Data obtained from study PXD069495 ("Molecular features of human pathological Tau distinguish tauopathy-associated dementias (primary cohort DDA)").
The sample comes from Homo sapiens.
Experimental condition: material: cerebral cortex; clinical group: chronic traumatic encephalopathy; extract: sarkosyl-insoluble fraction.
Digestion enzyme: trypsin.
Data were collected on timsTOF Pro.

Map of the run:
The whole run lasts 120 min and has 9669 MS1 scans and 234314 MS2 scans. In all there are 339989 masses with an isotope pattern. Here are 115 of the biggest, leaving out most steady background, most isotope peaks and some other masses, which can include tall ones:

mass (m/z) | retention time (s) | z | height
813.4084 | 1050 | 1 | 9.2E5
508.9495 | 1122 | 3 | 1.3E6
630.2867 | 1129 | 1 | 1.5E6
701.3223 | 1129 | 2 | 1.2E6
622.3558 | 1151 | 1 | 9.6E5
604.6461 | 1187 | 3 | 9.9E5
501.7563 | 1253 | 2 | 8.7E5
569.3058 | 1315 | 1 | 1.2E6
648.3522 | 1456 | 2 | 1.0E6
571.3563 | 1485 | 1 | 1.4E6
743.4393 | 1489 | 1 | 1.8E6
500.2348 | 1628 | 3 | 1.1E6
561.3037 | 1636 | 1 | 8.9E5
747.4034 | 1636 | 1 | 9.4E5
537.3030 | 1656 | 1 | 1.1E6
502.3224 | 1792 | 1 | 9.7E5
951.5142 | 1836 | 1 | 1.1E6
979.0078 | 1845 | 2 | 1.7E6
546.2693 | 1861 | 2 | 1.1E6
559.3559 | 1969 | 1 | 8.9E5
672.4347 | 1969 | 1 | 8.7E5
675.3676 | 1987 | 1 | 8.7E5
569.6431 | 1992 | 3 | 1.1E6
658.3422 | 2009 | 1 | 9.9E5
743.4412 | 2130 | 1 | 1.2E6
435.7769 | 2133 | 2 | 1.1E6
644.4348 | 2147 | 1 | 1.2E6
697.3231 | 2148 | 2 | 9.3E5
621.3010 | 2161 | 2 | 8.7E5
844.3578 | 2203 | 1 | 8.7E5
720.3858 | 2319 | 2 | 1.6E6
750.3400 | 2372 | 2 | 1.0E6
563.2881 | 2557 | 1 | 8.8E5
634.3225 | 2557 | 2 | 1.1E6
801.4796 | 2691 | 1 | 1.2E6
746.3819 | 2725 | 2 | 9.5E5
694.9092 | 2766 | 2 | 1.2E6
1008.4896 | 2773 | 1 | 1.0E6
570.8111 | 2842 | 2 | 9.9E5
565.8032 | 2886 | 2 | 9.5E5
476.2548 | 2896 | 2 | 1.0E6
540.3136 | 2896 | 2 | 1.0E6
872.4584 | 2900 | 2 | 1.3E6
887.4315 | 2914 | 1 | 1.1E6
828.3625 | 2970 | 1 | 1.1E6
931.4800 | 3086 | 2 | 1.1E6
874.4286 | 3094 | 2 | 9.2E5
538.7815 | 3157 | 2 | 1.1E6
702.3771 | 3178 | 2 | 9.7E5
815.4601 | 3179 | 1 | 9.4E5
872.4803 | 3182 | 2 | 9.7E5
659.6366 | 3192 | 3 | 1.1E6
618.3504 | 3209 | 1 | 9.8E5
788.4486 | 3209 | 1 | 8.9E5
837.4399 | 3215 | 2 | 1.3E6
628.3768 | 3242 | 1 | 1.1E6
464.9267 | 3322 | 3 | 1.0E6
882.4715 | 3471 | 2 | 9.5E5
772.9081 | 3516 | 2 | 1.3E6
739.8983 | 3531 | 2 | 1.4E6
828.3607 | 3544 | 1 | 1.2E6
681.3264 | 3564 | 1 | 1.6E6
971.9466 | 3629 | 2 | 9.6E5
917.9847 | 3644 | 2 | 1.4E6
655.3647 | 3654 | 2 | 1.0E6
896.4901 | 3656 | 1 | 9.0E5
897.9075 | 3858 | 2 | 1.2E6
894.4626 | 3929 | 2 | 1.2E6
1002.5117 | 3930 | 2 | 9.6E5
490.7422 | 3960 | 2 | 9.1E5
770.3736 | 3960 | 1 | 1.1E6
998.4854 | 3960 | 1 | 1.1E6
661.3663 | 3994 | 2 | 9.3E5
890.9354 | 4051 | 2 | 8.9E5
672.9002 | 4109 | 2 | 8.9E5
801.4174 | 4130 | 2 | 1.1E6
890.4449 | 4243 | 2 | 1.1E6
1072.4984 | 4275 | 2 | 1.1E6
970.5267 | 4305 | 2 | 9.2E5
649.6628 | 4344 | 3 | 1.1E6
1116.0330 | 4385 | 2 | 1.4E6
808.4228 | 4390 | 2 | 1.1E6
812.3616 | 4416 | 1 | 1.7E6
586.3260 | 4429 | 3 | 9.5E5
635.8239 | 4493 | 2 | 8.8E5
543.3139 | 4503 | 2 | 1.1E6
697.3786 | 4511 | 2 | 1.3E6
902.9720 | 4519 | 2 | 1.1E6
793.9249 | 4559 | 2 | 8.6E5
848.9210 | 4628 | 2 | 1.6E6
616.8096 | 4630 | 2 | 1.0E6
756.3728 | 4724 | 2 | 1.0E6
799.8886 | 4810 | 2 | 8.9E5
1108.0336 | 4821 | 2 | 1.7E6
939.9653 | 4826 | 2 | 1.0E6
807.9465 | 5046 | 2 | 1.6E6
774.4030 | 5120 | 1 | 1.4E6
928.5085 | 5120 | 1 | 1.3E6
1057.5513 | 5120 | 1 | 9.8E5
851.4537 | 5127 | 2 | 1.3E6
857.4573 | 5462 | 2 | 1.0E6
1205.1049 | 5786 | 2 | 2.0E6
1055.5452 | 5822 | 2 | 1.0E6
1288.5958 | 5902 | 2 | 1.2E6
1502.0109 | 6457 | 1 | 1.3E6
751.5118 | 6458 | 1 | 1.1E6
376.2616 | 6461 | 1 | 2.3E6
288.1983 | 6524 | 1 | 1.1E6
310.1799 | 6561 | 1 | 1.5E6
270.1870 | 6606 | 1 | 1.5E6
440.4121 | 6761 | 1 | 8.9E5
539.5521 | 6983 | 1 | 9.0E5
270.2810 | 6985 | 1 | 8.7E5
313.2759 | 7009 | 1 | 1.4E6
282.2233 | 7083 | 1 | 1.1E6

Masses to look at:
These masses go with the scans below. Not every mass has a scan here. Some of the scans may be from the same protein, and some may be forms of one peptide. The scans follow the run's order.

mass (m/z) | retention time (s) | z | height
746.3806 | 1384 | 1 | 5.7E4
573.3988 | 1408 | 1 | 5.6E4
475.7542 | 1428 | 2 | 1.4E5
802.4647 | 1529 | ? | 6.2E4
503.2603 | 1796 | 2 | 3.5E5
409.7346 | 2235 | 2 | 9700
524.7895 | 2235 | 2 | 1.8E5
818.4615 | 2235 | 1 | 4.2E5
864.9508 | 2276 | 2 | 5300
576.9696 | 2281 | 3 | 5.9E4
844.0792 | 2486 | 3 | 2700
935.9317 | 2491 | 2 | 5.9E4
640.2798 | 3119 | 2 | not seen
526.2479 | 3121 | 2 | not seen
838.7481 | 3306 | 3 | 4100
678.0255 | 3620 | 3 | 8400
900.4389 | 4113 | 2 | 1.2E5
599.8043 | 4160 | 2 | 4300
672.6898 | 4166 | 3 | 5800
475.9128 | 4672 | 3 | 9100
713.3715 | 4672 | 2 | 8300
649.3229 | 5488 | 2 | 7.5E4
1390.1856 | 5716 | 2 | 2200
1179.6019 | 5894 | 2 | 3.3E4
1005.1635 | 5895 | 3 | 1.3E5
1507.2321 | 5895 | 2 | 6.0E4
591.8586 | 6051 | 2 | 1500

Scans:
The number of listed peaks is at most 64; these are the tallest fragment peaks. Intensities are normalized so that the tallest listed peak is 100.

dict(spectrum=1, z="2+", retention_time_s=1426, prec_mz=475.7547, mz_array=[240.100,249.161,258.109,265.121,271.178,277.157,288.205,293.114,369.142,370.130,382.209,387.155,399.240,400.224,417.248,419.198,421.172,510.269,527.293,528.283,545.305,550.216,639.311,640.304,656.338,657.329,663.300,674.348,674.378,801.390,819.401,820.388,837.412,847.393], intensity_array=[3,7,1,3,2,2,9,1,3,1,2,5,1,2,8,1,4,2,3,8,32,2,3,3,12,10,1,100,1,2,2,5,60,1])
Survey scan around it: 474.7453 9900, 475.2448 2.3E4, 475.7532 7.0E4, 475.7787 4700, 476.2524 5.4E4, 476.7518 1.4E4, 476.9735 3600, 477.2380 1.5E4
Fragment annotation:
674.35,y5
837.41,y6
545.31,y4
656.34,y5-H2O
288.21,y2
417.25,y3
528.28,y4-NH3
249.16,a2
820.39,y6-NH3
387.16,int. EQE
421.17,int. YEQ
527.29,y4-H2O
369.14,int. EQE-H2O
265.12,int. YE-CO
240.10,int. EQ-H2O
271.18,y2-NH3
550.22,int. YEQE
400.22,y3-NH3
277.16,b2
819.40,y6-H2O
258.11,int. EQ
293.11,int. YE
399.24,y3-H2O
663.30,b5
Possible sequences: {"LYEQEIR": "near certain"}
Protein: Neurofilament light polypeptide (NEFL, P07196)

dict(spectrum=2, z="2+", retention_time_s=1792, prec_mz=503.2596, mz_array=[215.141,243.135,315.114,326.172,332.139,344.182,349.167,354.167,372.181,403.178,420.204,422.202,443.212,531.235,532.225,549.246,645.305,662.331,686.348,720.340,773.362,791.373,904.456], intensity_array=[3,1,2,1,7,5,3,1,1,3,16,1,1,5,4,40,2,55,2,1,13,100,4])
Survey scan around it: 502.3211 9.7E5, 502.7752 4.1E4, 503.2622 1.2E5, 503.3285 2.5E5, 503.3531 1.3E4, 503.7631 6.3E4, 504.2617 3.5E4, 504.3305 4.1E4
Fragment annotation:
791.37,y6
662.33,y5
549.25,y4
420.20,y3
773.36,y6-H2O
332.14,y2-NH3
344.18,b3
531.24,y4-H2O
904.46,y7
532.23,y4-NH3
403.18,y3-NH3
215.14,b2
349.17,y2
645.31,y5-NH3
326.17,b3-H2O
443.21,int. EIEA
243.14,int. LE
Possible sequences: {"TLEIEAC(pam)R": "near certain"}
Protein: Neurofilament light polypeptide (NEFL, P07196)

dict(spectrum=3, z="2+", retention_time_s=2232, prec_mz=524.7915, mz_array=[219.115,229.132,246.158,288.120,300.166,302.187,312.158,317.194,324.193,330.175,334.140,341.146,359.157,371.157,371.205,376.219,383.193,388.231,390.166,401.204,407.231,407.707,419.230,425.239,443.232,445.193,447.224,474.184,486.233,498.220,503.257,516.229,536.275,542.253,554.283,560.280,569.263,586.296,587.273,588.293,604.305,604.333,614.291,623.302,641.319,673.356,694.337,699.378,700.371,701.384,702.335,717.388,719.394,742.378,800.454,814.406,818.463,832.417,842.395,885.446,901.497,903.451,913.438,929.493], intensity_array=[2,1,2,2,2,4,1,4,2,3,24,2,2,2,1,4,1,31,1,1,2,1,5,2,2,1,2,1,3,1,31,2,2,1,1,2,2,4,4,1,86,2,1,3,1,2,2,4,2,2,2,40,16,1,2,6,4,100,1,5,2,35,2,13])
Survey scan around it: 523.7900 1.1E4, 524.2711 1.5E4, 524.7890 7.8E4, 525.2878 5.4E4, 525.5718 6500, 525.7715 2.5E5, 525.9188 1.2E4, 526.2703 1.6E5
Fragment annotation: none
Possible sequences: none found

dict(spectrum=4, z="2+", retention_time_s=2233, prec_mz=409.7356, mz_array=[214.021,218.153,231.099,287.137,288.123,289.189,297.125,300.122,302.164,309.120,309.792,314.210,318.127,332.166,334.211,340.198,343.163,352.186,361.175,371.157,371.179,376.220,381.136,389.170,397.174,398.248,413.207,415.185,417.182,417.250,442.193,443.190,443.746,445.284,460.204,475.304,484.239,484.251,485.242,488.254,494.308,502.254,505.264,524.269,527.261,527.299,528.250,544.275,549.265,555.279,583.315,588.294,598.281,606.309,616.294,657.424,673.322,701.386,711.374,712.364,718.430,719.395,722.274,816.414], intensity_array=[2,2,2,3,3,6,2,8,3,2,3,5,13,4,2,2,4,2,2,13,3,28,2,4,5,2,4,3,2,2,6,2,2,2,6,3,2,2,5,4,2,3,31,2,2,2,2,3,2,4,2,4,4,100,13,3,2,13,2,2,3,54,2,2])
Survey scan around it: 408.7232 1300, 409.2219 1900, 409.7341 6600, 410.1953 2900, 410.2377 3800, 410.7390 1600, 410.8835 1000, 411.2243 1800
Fragment annotation:
606.31,y6
719.40,y7
505.26,y5
376.22,y4
701.39,y7-H2O
289.19,y3
314.21,b3
389.17,int. TESA
588.29,y6-H2O
231.10,int. TE
583.32,b6-H2O
218.15,y2
Possible sequences: {"VLTESAAK": "near certain"}
Protein: Neurofilament light polypeptide (NEFL, P07196)

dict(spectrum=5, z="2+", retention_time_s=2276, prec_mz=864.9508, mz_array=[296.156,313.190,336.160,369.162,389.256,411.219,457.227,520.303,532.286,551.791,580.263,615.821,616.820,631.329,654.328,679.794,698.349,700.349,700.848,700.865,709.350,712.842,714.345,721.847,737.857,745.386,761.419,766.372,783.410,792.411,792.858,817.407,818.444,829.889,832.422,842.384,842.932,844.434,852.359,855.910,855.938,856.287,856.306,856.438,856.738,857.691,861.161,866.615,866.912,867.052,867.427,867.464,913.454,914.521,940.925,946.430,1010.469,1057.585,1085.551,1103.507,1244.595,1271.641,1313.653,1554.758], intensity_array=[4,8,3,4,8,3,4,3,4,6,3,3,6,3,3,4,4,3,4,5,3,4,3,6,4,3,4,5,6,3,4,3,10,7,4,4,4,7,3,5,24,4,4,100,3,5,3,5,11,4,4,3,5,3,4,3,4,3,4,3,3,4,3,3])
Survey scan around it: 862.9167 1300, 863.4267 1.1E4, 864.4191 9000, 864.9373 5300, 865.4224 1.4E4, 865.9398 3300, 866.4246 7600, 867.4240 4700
Fragment annotation:
856.44,p-NH3²⁺
855.94,p-H2O²⁺
389.26,y3
313.19,b3
783.41,b7
551.79,y9²⁺
766.37,b7-NH3
1085.55,y9-NH3
296.16,b3-NH3
712.84,b13-NH3²⁺
1271.64,y11-NH3
700.85,y12-NH3²⁺ M+1
792.41,y14-NH3²⁺
1554.76,b14
700.35,y12-NH3²⁺
Possible sequences: {"QALQGEREGLEETLR": "very likely"}
Protein: Neurofilament light polypeptide (NEFL, P07196)

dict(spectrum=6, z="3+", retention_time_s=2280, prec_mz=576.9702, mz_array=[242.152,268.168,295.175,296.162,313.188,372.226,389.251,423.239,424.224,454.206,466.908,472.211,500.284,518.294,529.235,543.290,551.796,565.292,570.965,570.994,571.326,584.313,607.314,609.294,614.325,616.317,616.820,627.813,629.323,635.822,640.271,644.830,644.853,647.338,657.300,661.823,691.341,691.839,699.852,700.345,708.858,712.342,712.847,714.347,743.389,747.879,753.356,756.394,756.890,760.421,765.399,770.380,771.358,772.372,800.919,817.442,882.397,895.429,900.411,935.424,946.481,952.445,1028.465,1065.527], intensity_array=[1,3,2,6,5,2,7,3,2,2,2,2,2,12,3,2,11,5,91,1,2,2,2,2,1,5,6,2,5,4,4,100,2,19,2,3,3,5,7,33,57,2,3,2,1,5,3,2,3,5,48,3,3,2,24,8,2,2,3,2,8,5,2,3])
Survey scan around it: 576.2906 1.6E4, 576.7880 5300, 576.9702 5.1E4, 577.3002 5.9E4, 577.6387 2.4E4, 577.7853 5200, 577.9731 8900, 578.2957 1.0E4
The same neutral mass as scan 5, at another charge and at about the same time. Shared peaks include that scan's b3, y3 and y9²⁺.
Fragment annotation:
644.83,y11²⁺
570.97,p-H2O³⁺
708.86,y12²⁺
765.40,y13²⁺
700.35,y12-NH3²⁺
800.92,y14²⁺
647.34,y5
518.29,y4
551.80,y9²⁺
817.44,y7
946.48,y8
699.85,y12-H2O²⁺
389.25,y3
616.82,y10²⁺ M+1
296.16,b3-NH3
616.32,y10²⁺
952.45,b9-NH3
313.19,b3
760.42,y6
629.32,y5-H2O
635.82,y11-H2O²⁺
661.82,b12-H2O²⁺
712.85,b13-H2O²⁺ M+1
1065.53,b10-NH3
756.89,y13-NH3²⁺
423.24,b4-H2O
712.34,b13-H2O²⁺
756.39,y13-H2O²⁺
500.28,y4-H2O
609.29,b6-H2O
424.22,b4-NH3
895.43,b8-NH3
372.23,y3-NH3
295.18,b3-H2O
607.31,y10-H2O²⁺
242.15,int. LQ
743.39,y6-NH3
Possible sequences: {"QALQGEREGLEETLR": "near certain"}
Protein: Neurofilament light polypeptide (NEFL, P07196)

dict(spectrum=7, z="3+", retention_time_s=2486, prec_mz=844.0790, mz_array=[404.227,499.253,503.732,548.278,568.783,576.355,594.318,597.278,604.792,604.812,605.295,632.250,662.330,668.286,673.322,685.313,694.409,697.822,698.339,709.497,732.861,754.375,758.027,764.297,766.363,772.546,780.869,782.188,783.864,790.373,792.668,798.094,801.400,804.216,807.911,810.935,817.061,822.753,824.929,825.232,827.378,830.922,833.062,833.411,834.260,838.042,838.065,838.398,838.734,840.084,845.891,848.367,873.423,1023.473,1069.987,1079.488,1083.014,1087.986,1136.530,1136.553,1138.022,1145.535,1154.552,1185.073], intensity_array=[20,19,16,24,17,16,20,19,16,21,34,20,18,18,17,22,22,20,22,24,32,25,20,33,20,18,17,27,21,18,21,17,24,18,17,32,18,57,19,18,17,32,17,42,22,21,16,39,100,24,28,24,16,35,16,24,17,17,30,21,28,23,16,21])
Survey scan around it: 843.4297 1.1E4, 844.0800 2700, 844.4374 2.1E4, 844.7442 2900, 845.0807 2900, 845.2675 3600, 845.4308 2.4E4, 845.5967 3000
Fragment annotation: none
Possible sequences: unidentified

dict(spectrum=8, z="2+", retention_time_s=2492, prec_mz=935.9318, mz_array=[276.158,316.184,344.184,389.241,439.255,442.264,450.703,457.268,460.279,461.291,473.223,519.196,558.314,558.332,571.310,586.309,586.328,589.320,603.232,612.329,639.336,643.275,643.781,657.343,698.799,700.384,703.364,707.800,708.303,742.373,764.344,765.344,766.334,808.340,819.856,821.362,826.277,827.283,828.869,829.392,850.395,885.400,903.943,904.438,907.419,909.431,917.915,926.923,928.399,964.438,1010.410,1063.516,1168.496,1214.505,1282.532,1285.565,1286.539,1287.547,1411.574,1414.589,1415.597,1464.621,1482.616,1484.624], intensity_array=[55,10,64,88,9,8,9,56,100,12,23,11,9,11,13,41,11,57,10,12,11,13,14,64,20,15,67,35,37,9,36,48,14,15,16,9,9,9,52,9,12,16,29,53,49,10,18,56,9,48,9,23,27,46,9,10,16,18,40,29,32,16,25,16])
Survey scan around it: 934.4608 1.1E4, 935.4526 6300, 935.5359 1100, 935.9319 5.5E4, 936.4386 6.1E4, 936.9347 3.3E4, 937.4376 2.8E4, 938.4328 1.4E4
Against scan 2, the neutral mass is about 865.34 Da heavier. The peaks in common include scan 2's b3. Shifted by that mass: scan 2's y2 to 1214.51 (y10 here), y3 to 1285.57 (y11 here), y4 to 1414.59 (y12 here).
Fragment annotation:
460.28,y4
389.24,y3
703.36,y6
344.18,b3
657.34,b6
589.32,y5
926.92,p-H2O²⁺
457.27,b4
276.16,y2
828.87,y14²⁺
907.42,y8
964.44,b8
1214.51,y10
586.31,b5
1411.57,b12
708.30,y12²⁺ M+1
764.34,y13²⁺
707.80,y12²⁺
1415.60,y12 M+1
1414.59,y12
1168.50,b10
1482.62,b13
1063.52,y9
698.80,y12-H2O²⁺
885.40,y15²⁺
1464.62,b13-H2O
819.86,y14-H2O²⁺
808.34,b7
643.78,y11²⁺ M+1
643.28,y11²⁺
571.31,y5-H2O
850.40,y7
639.34,b6-H2O
316.18,a3
1285.57,y11
439.26,b4-H2O
558.31,a5
1282.53,b11
442.26,y4-H2O
Possible sequences: {"TLEIEAC(triox)RGM(ox)NEALEK": "very likely"}
Protein: Neurofilament light polypeptide (NEFL, P07196)

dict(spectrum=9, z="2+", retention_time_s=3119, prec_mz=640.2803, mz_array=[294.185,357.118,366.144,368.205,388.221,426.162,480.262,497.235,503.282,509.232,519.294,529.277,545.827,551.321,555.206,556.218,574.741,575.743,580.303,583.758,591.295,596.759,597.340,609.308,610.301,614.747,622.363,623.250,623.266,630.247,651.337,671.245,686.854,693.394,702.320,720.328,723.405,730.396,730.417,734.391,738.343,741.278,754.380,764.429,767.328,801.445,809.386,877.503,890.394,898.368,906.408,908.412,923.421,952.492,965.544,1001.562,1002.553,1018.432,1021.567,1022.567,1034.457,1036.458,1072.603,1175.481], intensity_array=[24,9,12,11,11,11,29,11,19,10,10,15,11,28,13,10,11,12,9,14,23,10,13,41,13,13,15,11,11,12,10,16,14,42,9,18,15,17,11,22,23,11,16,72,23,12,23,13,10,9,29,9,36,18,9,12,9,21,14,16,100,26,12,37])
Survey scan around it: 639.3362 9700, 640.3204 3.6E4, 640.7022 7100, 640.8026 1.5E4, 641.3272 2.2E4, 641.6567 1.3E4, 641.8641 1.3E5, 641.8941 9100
Fragment annotation:
1034.46,y8
609.31,y4
923.42,y7
906.41,y7-NH3
480.26,y3
294.19,y2
738.34,y5
591.30,y4-H2O
809.39,y6
720.33,y5-H2O
671.25,b6
574.74,y9-NH3²⁺
426.16,int. Q(-nh3)NAE
357.12,b3
Possible sequences: {"NMQ(-nh3)NAEEWFK": "toss-up", "N(-nh3)MQNAEEWFK": "long shot"}
Protein: Neurofilament light polypeptide (NEFL, P07196), if the peptide is right

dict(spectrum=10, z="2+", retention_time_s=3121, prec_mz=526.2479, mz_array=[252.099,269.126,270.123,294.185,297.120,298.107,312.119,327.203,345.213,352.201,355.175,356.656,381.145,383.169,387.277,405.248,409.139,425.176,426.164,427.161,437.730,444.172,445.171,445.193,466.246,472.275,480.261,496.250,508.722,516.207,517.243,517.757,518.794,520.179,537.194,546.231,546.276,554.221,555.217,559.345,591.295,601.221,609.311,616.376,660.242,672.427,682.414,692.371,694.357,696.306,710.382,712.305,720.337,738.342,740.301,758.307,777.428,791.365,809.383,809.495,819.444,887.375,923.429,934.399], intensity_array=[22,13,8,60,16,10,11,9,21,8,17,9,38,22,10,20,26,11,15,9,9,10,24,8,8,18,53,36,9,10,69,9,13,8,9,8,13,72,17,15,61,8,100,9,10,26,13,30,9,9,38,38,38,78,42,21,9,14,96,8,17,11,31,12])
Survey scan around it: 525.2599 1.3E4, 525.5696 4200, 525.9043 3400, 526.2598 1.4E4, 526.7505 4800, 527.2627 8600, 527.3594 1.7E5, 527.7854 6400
Fragment annotation:
609.31,y4
809.38,y6
738.34,y5
554.22,b5-H2O
517.24,p-H2O²⁺
591.30,y4-H2O
294.19,y2
480.26,y3
740.30,b6-H2O
720.34,y5-H2O
923.43,y7
445.17,int. EEW
758.31,b6
297.12,b3-NH3
426.16,b4-NH3
791.37,y6-H2O
425.18,b4-H2O
887.38,b7-H2O
444.17,int. NAEE
516.21,int. AEEW
427.16,int. EEW-H2O
Possible sequences: {"QNAEEWFK": "near certain"}
Protein: Neurofilament light polypeptide (NEFL, P07196)

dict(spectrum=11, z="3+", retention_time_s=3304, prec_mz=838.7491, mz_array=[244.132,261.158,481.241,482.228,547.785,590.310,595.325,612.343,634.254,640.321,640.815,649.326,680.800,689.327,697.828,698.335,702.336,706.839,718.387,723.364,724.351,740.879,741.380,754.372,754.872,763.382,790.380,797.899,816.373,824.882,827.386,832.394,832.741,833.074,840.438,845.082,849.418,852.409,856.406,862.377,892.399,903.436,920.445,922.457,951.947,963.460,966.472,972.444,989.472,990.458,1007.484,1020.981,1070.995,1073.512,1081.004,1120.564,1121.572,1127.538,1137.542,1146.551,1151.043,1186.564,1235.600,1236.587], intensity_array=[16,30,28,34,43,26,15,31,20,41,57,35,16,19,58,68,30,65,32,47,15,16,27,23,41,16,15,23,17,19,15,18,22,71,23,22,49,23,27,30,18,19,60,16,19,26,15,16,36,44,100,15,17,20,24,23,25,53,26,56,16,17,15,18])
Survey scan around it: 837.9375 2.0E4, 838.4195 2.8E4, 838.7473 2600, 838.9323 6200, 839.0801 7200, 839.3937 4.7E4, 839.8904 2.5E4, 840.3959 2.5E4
Fragment annotation: none
Possible sequences: none found

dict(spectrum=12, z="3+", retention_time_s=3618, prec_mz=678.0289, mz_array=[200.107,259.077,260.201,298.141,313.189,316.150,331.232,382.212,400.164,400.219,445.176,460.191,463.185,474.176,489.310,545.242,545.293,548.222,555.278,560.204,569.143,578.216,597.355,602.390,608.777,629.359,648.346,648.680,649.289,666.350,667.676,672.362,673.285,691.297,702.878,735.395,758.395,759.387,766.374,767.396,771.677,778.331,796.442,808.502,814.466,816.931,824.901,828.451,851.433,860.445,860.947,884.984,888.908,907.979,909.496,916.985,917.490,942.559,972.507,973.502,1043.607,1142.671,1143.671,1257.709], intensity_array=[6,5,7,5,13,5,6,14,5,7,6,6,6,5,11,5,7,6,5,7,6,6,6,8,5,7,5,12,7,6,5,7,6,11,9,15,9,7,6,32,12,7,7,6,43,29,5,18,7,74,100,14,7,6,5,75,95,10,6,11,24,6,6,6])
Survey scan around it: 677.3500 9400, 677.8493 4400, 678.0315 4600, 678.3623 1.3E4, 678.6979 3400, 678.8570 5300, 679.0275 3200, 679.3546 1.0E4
Fragment annotation:
860.95,y16²⁺ M+1
917.49,y17²⁺ M+1
916.99,y17²⁺
860.45,y16²⁺
814.47,y8
767.40,y14²⁺
816.93,y15²⁺
1043.61,y10
828.45,y16-CH4SO²⁺
735.40,y14-CH4SO²⁺
884.98,y17-CH4SO²⁺
382.21,b4-H2O
313.19,b3
489.31,y5
942.56,y9
758.40,y14-H2O²⁺
702.88,y13²⁺
602.39,y6
851.43,b16²⁺
260.20,y2
796.44,y8-H2O
629.36,y12²⁺
672.36,p-NH3³⁺
400.22,b4
972.51,y18-NH3²⁺
331.23,y3
907.98,y17-H2O²⁺
1143.67,y11 M+1
463.19,int. SVEM(ox)
1142.67,y11
200.11,b2
1257.71,y12
298.14,int. SVE-H2O
316.15,int. SVE
555.28,int. PDLSAA
Possible sequences: {"AQISVEM(ox)DVTKPDLSAALK": "near certain"}
Protein: Neurofilament light polypeptide (NEFL, P07196)

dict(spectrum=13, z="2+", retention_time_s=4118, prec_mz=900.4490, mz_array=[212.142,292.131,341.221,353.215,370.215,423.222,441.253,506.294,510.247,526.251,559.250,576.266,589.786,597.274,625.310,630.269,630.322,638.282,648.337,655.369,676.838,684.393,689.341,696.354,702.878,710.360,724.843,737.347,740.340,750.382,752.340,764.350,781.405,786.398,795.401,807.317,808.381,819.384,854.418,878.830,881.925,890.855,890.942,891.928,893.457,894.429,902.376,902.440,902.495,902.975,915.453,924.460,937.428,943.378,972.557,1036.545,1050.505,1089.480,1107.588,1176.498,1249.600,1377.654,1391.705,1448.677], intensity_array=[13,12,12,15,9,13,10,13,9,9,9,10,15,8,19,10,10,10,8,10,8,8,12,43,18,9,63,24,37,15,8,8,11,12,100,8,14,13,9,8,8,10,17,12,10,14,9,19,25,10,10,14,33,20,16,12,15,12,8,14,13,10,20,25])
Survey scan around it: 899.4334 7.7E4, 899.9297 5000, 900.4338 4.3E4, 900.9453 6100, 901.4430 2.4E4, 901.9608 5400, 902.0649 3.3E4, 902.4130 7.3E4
Fragment annotation:
937.43,b8
737.35,b6
625.31,b11²⁺
1050.51,b9
750.38,y6
589.79,b10²⁺
808.38,b7
1249.60,b11
423.22,y3
292.13,y2-H2O
689.34,b12²⁺
891.93,p-NH3²⁺
1377.65,b12
Possible sequences: {"VHEEEIAELQAQIQY": "near certain"}
Protein: Neurofilament light polypeptide (NEFL, P07196)

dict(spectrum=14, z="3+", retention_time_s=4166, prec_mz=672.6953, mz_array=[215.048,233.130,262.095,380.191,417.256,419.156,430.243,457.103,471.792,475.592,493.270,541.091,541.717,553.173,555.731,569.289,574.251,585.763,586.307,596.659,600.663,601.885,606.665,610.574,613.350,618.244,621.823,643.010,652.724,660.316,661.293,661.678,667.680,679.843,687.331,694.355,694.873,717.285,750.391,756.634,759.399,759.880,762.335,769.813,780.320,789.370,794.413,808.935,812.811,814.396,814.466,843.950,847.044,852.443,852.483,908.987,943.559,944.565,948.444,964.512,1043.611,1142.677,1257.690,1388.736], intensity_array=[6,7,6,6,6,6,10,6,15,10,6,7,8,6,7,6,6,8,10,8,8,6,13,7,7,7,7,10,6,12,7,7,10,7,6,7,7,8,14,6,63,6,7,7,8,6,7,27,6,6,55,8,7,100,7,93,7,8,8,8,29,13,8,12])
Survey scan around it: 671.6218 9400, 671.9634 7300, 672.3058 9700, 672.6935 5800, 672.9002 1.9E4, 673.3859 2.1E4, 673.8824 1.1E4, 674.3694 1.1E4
Against scan 12, this peptide measures about 16.00 Da lighter. The peaks in common include that scan's y8, y10, y11 and y12. Shifted by that mass, divided by the ion's charge: that scan's y13²⁺ to 694.87, y14²⁺ to 759.40, y15²⁺ to 808.94, y16²⁺ to 852.44, y17²⁺ to 908.99.
Fragment annotation:
852.44,y16²⁺
908.99,y17²⁺
759.40,y14²⁺
814.47,y8
1043.61,y10
808.94,y15²⁺
471.79,y9²⁺
750.39,y14-H2O²⁺
1142.68,y11
1388.74,y13
843.95,y16-NH3²⁺
1257.69,y12
964.51,y18-NH3²⁺
694.87,y13²⁺
Possible sequences: {"AQISVEMDVTKPDLSAALK": "near certain"}
Protein: Neurofilament light polypeptide (NEFL, P07196)

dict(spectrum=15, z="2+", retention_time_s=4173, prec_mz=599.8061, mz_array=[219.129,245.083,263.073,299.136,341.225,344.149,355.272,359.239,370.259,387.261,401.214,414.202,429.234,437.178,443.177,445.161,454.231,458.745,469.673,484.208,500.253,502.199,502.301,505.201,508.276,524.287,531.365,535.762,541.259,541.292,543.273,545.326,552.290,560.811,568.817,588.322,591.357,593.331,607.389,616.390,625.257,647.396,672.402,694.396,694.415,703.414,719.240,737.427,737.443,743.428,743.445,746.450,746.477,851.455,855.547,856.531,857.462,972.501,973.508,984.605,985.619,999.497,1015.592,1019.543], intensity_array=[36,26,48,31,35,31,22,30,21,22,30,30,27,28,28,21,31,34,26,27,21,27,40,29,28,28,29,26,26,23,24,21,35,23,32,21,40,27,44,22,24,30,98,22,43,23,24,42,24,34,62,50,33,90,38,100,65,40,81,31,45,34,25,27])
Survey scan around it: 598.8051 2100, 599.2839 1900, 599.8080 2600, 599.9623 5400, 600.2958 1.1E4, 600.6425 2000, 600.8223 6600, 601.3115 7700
Fragment annotation:
851.46,y7
607.39,y5
Possible sequences: {"SLM(ox)DEISFLK": "toss-up"}
Protein: Neurofilament light polypeptide (NEFL, P07196), if the peptide is right

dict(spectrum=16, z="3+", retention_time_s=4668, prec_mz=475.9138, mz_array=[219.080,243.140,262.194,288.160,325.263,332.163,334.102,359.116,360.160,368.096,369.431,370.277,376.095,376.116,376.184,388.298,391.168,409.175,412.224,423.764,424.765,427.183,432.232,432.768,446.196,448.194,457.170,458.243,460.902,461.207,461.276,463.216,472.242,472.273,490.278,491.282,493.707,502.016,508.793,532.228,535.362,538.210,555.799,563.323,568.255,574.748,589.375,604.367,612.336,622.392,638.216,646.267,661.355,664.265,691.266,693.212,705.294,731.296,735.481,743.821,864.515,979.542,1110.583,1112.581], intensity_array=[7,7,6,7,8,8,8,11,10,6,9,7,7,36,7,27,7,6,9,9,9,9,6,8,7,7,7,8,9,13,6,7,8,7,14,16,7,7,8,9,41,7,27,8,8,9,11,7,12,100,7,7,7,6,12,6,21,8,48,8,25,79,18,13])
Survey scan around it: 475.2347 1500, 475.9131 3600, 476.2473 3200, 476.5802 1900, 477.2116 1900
Fragment annotation:
622.39,y5
979.54,y8
735.48,y6
535.36,y4
376.12,int. MDE
555.80,y9²⁺
388.30,y3
864.52,y7
1110.58,y9
490.28,y8²⁺
691.27,b6
612.34,y10²⁺
360.16,int. LMD
423.76,y7-H2O²⁺
332.16,int. SLM
432.77,y7²⁺
288.16,a3
461.28,int. ISFL
Possible sequences: {"DSLMDEISFLKK": "near certain"}
Protein: Neurofilament light polypeptide (NEFL, P07196)

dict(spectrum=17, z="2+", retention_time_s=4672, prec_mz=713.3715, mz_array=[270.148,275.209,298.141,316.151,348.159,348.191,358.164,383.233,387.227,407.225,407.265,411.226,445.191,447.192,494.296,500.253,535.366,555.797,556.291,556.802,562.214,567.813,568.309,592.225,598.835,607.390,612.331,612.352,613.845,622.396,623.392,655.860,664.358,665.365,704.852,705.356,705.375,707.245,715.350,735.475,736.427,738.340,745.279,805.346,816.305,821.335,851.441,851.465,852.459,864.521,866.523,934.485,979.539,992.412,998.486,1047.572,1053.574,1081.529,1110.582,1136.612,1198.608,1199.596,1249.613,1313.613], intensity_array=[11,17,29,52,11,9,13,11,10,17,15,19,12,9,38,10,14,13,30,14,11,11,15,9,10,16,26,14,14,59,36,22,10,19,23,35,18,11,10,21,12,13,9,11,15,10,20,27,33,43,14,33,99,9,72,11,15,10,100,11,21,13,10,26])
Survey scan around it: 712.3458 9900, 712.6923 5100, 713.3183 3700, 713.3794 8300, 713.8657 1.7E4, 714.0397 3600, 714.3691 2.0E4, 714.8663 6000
Same neutral mass as scan 16, at another charge and at about the same time. Shared peaks include that scan's y4, y5, y6, y7, y8, y9, y9²⁺ and y10²⁺.
Fragment annotation:
1110.58,y9
979.54,y8
622.40,y5
316.15,b3
864.52,y7
705.36,p-NH3²⁺ M+1
298.14,b3-H2O
612.33,y10²⁺
704.85,p-NH3²⁺
655.86,y11²⁺
735.48,y6
275.21,y2
535.37,y4
555.80,y9²⁺
358.16,int. DEI
445.19,int. DEIS
562.21,b5
348.19,int. ISF
447.19,b4
Possible sequences: {"DSLMDEISFLKK": "near certain"}
Protein: Neurofilament light polypeptide (NEFL, P07196)

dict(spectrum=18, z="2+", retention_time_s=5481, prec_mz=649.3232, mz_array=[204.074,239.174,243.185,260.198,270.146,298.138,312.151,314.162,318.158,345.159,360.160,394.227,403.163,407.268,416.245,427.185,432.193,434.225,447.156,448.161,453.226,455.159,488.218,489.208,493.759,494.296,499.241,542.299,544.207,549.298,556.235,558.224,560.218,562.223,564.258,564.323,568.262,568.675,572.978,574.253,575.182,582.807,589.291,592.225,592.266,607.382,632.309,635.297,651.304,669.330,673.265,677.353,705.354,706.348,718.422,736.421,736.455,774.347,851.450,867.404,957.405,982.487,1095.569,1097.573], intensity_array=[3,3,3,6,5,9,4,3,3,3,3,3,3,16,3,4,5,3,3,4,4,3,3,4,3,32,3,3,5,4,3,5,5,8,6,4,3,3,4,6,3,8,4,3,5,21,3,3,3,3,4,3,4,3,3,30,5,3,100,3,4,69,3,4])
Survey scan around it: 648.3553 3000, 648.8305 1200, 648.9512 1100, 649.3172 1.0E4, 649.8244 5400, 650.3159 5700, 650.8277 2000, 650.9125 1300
Compared with scan 16, this peptide measures about 128.09 Da lighter. Shifted by that mass: scan 16's y4 to 407.27 (y3 here), y5 to 494.30 (y4 here), y6 to 607.38 (y5 here), y7 to 736.42 (y6 here), y8 to 851.45 (y7 here).
Fragment annotation:
851.45,y7
982.49,y8
494.30,y4
736.42,y6
607.38,y5
407.27,y3
298.14,b3-H2O
562.22,b5
582.81,y10-H2O²⁺
260.20,y2
544.21,b5-H2O
1095.57,y9
360.16,int. LMD
718.42,y6-H2O
Possible sequences: {"DSLMDEISFLK": "near certain"}
Protein: Neurofilament light polypeptide (NEFL, P07196)

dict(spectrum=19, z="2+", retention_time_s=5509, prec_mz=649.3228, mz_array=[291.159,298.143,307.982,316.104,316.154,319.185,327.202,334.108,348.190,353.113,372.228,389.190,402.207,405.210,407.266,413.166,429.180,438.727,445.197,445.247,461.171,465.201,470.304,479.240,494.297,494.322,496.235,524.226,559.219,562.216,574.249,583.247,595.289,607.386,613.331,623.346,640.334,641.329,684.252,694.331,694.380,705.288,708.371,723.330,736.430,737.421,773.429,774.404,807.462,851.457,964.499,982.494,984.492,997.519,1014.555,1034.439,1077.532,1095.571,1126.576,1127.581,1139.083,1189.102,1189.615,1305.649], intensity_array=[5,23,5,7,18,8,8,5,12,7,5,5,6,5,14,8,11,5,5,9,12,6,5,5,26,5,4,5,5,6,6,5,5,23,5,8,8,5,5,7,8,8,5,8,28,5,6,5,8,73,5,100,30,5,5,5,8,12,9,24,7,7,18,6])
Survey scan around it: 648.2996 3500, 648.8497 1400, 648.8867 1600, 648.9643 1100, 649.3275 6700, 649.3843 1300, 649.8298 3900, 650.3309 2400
The same precursor as scan 18 and at about the same time. Shared peaks include scan 18's b5, y3, y4, y5, y6, y7, y8 and y9.
Fragment annotation:
982.49,y8
851.46,y7
736.43,y6
494.30,y4
298.14,b3-H2O
607.39,y5
316.15,b3
407.27,y3
348.19,int. ISF
1095.57,y9
429.18,b4-H2O
562.22,b5
964.50,y8-H2O
445.20,int. DEIS
Possible sequences: {"DSLMDEISFLK": "near certain"}
Protein: Neurofilament light polypeptide (NEFL, P07196)

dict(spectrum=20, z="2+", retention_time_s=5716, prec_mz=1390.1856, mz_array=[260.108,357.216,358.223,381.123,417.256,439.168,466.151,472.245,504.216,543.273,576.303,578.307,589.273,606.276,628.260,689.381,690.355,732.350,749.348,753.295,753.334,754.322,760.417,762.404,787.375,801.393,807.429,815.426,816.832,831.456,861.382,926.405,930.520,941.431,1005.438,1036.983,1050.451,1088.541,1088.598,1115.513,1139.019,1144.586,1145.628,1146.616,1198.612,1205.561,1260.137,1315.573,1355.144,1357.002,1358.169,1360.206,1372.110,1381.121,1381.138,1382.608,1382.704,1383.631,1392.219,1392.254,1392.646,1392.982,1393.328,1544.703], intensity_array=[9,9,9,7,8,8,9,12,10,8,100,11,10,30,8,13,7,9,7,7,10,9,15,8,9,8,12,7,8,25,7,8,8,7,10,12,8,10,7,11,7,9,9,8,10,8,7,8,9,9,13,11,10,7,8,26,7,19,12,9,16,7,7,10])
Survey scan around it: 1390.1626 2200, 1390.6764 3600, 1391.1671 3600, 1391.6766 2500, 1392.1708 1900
Fragment annotation:
576.30,y5
606.28,b7
831.46,y8
760.42,y7
689.38,y6
472.25,y4-NH3
1115.51,b12-CH4SO
357.22,y3-H2O
1145.63,y11
930.52,y9
753.30,b8
Possible sequences: {"SSSSGSLM(ox)PSLENLDLSQVAAISNDLK": "very likely"}
Protein: Neurofilament light polypeptide (NEFL, P07196)

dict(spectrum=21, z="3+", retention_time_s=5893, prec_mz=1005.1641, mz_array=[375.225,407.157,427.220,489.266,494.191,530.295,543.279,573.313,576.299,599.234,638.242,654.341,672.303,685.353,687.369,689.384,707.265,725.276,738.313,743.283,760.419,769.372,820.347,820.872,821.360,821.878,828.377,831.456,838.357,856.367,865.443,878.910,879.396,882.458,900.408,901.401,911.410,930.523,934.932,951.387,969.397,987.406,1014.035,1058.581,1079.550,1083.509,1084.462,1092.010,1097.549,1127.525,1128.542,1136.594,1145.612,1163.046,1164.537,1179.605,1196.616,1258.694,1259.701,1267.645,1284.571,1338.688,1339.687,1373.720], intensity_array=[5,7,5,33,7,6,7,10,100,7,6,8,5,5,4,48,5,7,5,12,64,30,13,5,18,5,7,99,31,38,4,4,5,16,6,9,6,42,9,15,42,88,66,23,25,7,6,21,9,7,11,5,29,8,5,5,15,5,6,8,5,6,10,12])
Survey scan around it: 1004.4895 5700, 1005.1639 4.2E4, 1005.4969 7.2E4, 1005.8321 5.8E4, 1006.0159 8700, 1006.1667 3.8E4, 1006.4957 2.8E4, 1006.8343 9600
Relative to scan 20, this peptide measures about 234.11 Da heavier. Recurring here: scan 20's y5, y6, y7, y8, y9 and y11. Shifted by that mass: scan 20's b8 to 987.41 (b10 here).
Fragment annotation:
576.30,y5
831.46,y8
987.41,b10
1014.04,y19²⁺
760.42,y7
689.38,y6
969.40,b10-H2O
930.52,y9
856.37,b9
489.27,y4
838.36,b9-H2O
1145.61,y11
1079.55,y20²⁺
1058.58,y10
743.28,b8
1373.72,y13
573.31,y11²⁺
654.34,int. PSLENL
599.23,b6
407.16,b4-H2O
725.28,b8-H2O
828.38,a9
494.19,b5-H2O
1259.70,y12 M+1
1338.69,y26²⁺
638.24,b7-H2O
1084.46,b11
1179.61,y22²⁺
1284.57,b13
375.23,y3
427.22,int. PSLE
1258.69,y12
865.44,y16²⁺
687.37,y13²⁺
Possible sequences: {"SYSSSSGSLMPSLENLDLSQVAAISNDLK": "near certain"}
Protein: Neurofilament light polypeptide (NEFL, P07196)

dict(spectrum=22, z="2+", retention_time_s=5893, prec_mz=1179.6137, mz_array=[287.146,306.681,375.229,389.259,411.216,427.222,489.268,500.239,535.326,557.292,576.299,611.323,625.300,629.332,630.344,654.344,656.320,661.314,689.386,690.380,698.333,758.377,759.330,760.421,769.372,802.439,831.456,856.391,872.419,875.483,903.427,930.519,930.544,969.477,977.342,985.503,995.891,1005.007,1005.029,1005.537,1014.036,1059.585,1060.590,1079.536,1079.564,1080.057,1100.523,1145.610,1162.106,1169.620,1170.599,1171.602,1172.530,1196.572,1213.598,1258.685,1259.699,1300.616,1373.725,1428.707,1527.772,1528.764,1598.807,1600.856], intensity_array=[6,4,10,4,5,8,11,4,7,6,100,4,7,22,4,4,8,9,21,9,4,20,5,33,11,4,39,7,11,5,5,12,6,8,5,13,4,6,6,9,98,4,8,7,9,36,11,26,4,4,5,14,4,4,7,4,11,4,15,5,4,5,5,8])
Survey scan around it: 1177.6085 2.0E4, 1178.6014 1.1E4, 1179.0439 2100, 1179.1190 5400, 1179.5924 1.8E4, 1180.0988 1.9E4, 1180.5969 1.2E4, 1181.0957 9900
Relative to scan 21, the neutral mass is about 655.26 Da lighter. The two peak together, so the shorter may have broken off the longer in the ion source. Recurring here: scan 21's y7, y8, y9, y11, y12, y13, y19²⁺ and y20²⁺.
Fragment annotation:
576.30,y5
1014.04,y19²⁺
831.46,y8
760.42,y7
1145.61,y11
629.33,b6
689.39,y6
758.38,b7
1373.73,y13
985.50,b9
930.52,y9
489.27,y4
1100.52,b10
872.42,b8
375.23,y3
1079.56,y20²⁺
1005.54,y19-H2O²⁺ M+1
427.22,int. PSLE
1600.86,y15
1005.03,y19-H2O²⁺
1170.60,p-H2O²⁺
1528.76,b14 M+1
1598.81,b15
1428.71,b13
1196.57,b11-NH3
1258.69,y12
1527.77,b14
611.32,b6-H2O
654.34,int. PSLENL
Possible sequences: {"SLMPSLENLDLSQVAAISNDLK": "near certain"}
Protein: Neurofilament light polypeptide (NEFL, P07196)

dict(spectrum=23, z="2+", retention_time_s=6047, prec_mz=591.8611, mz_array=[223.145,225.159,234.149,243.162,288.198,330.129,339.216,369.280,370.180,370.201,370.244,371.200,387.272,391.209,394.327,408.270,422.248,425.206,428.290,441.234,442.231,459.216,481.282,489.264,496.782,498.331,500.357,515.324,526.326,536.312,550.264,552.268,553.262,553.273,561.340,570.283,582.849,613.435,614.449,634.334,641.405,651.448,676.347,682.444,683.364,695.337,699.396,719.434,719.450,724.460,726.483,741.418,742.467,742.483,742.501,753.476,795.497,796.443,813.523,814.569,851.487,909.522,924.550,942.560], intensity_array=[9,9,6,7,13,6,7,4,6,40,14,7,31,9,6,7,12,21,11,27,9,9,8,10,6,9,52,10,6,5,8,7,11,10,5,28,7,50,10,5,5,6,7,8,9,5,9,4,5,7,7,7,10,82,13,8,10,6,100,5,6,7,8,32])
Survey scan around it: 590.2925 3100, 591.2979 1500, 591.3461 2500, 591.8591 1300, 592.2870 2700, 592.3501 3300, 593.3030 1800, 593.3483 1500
Fragment annotation:
813.52,y7
742.48,y6
500.36,y4
613.44,y5
370.20,b3
942.56,y8
387.27,y3
570.28,b5
441.23,b4
370.24,y3-NH3
288.20,y2
795.50,y7-H2O
223.15,b2-H2O
683.36,b6
924.55,y8-H2O
552.27,b5-H2O
582.85,p-H2O²⁺
724.46,y6-H2O
330.13,int. EAE
796.44,b7
Possible sequences: {"(fo)-VLEAELLVLR": "very likely"}
Protein: Neurofilament light polypeptide (NEFL, P07196)

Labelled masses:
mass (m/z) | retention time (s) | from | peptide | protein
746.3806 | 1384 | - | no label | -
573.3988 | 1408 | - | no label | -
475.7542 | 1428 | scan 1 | LYEQEIR | NEFL
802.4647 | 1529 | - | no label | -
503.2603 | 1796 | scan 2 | TLEIEAC(pam)R | NEFL
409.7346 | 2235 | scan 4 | VLTESAAK | NEFL
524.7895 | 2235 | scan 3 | no label | -
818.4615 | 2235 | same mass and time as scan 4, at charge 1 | VLTESAAK | NEFL
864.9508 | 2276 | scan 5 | QALQGEREGLEETLR | NEFL
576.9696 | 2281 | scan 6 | QALQGEREGLEETLR | NEFL
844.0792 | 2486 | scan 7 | no label | -
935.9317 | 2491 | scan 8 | TLEIEAC(triox)RGM(ox)NEALEK | NEFL
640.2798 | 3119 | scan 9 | NMQ(-nh3)NAEEWFK (only a guess) | NEFL, if the peptide is right
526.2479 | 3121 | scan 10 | QNAEEWFK | NEFL
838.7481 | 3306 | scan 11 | no label | -
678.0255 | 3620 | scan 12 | AQISVEM(ox)DVTKPDLSAALK | NEFL
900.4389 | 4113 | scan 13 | VHEEEIAELQAQIQY | NEFL
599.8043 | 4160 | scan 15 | SLM(ox)DEISFLK (only a guess) | NEFL, if the peptide is right
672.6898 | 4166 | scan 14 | AQISVEMDVTKPDLSAALK | NEFL
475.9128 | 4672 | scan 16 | DSLMDEISFLKK | NEFL
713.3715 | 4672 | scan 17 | DSLMDEISFLKK | NEFL
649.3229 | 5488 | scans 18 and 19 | DSLMDEISFLK | NEFL
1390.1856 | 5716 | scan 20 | SSSSGSLM(ox)PSLENLDLSQVAAISNDLK | NEFL
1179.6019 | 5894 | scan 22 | SLMPSLENLDLSQVAAISNDLK | NEFL
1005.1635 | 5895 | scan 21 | SYSSSSGSLMPSLENLDLSQVAAISNDLK | NEFL
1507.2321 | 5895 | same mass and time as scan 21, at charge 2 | SYSSSSGSLMPSLENLDLSQVAAISNDLK | NEFL
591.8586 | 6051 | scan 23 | (fo)-VLEAELLVLR | NEFL

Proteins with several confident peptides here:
- Scans 1, 2, 4, 5, 6, 8, 10, 12, 13, 14, 16, 17, 18, 19, 20, 21, 22 and 23: 14 peptides of Neurofilament light polypeptide (NEFL, P07196). These scans cover residues 56-84, 117-126, 138-144, 158-172, 214-259, 274-281, 286-293 and 316-331 of its 543 residues. Scans 9 and 15 may belong here too.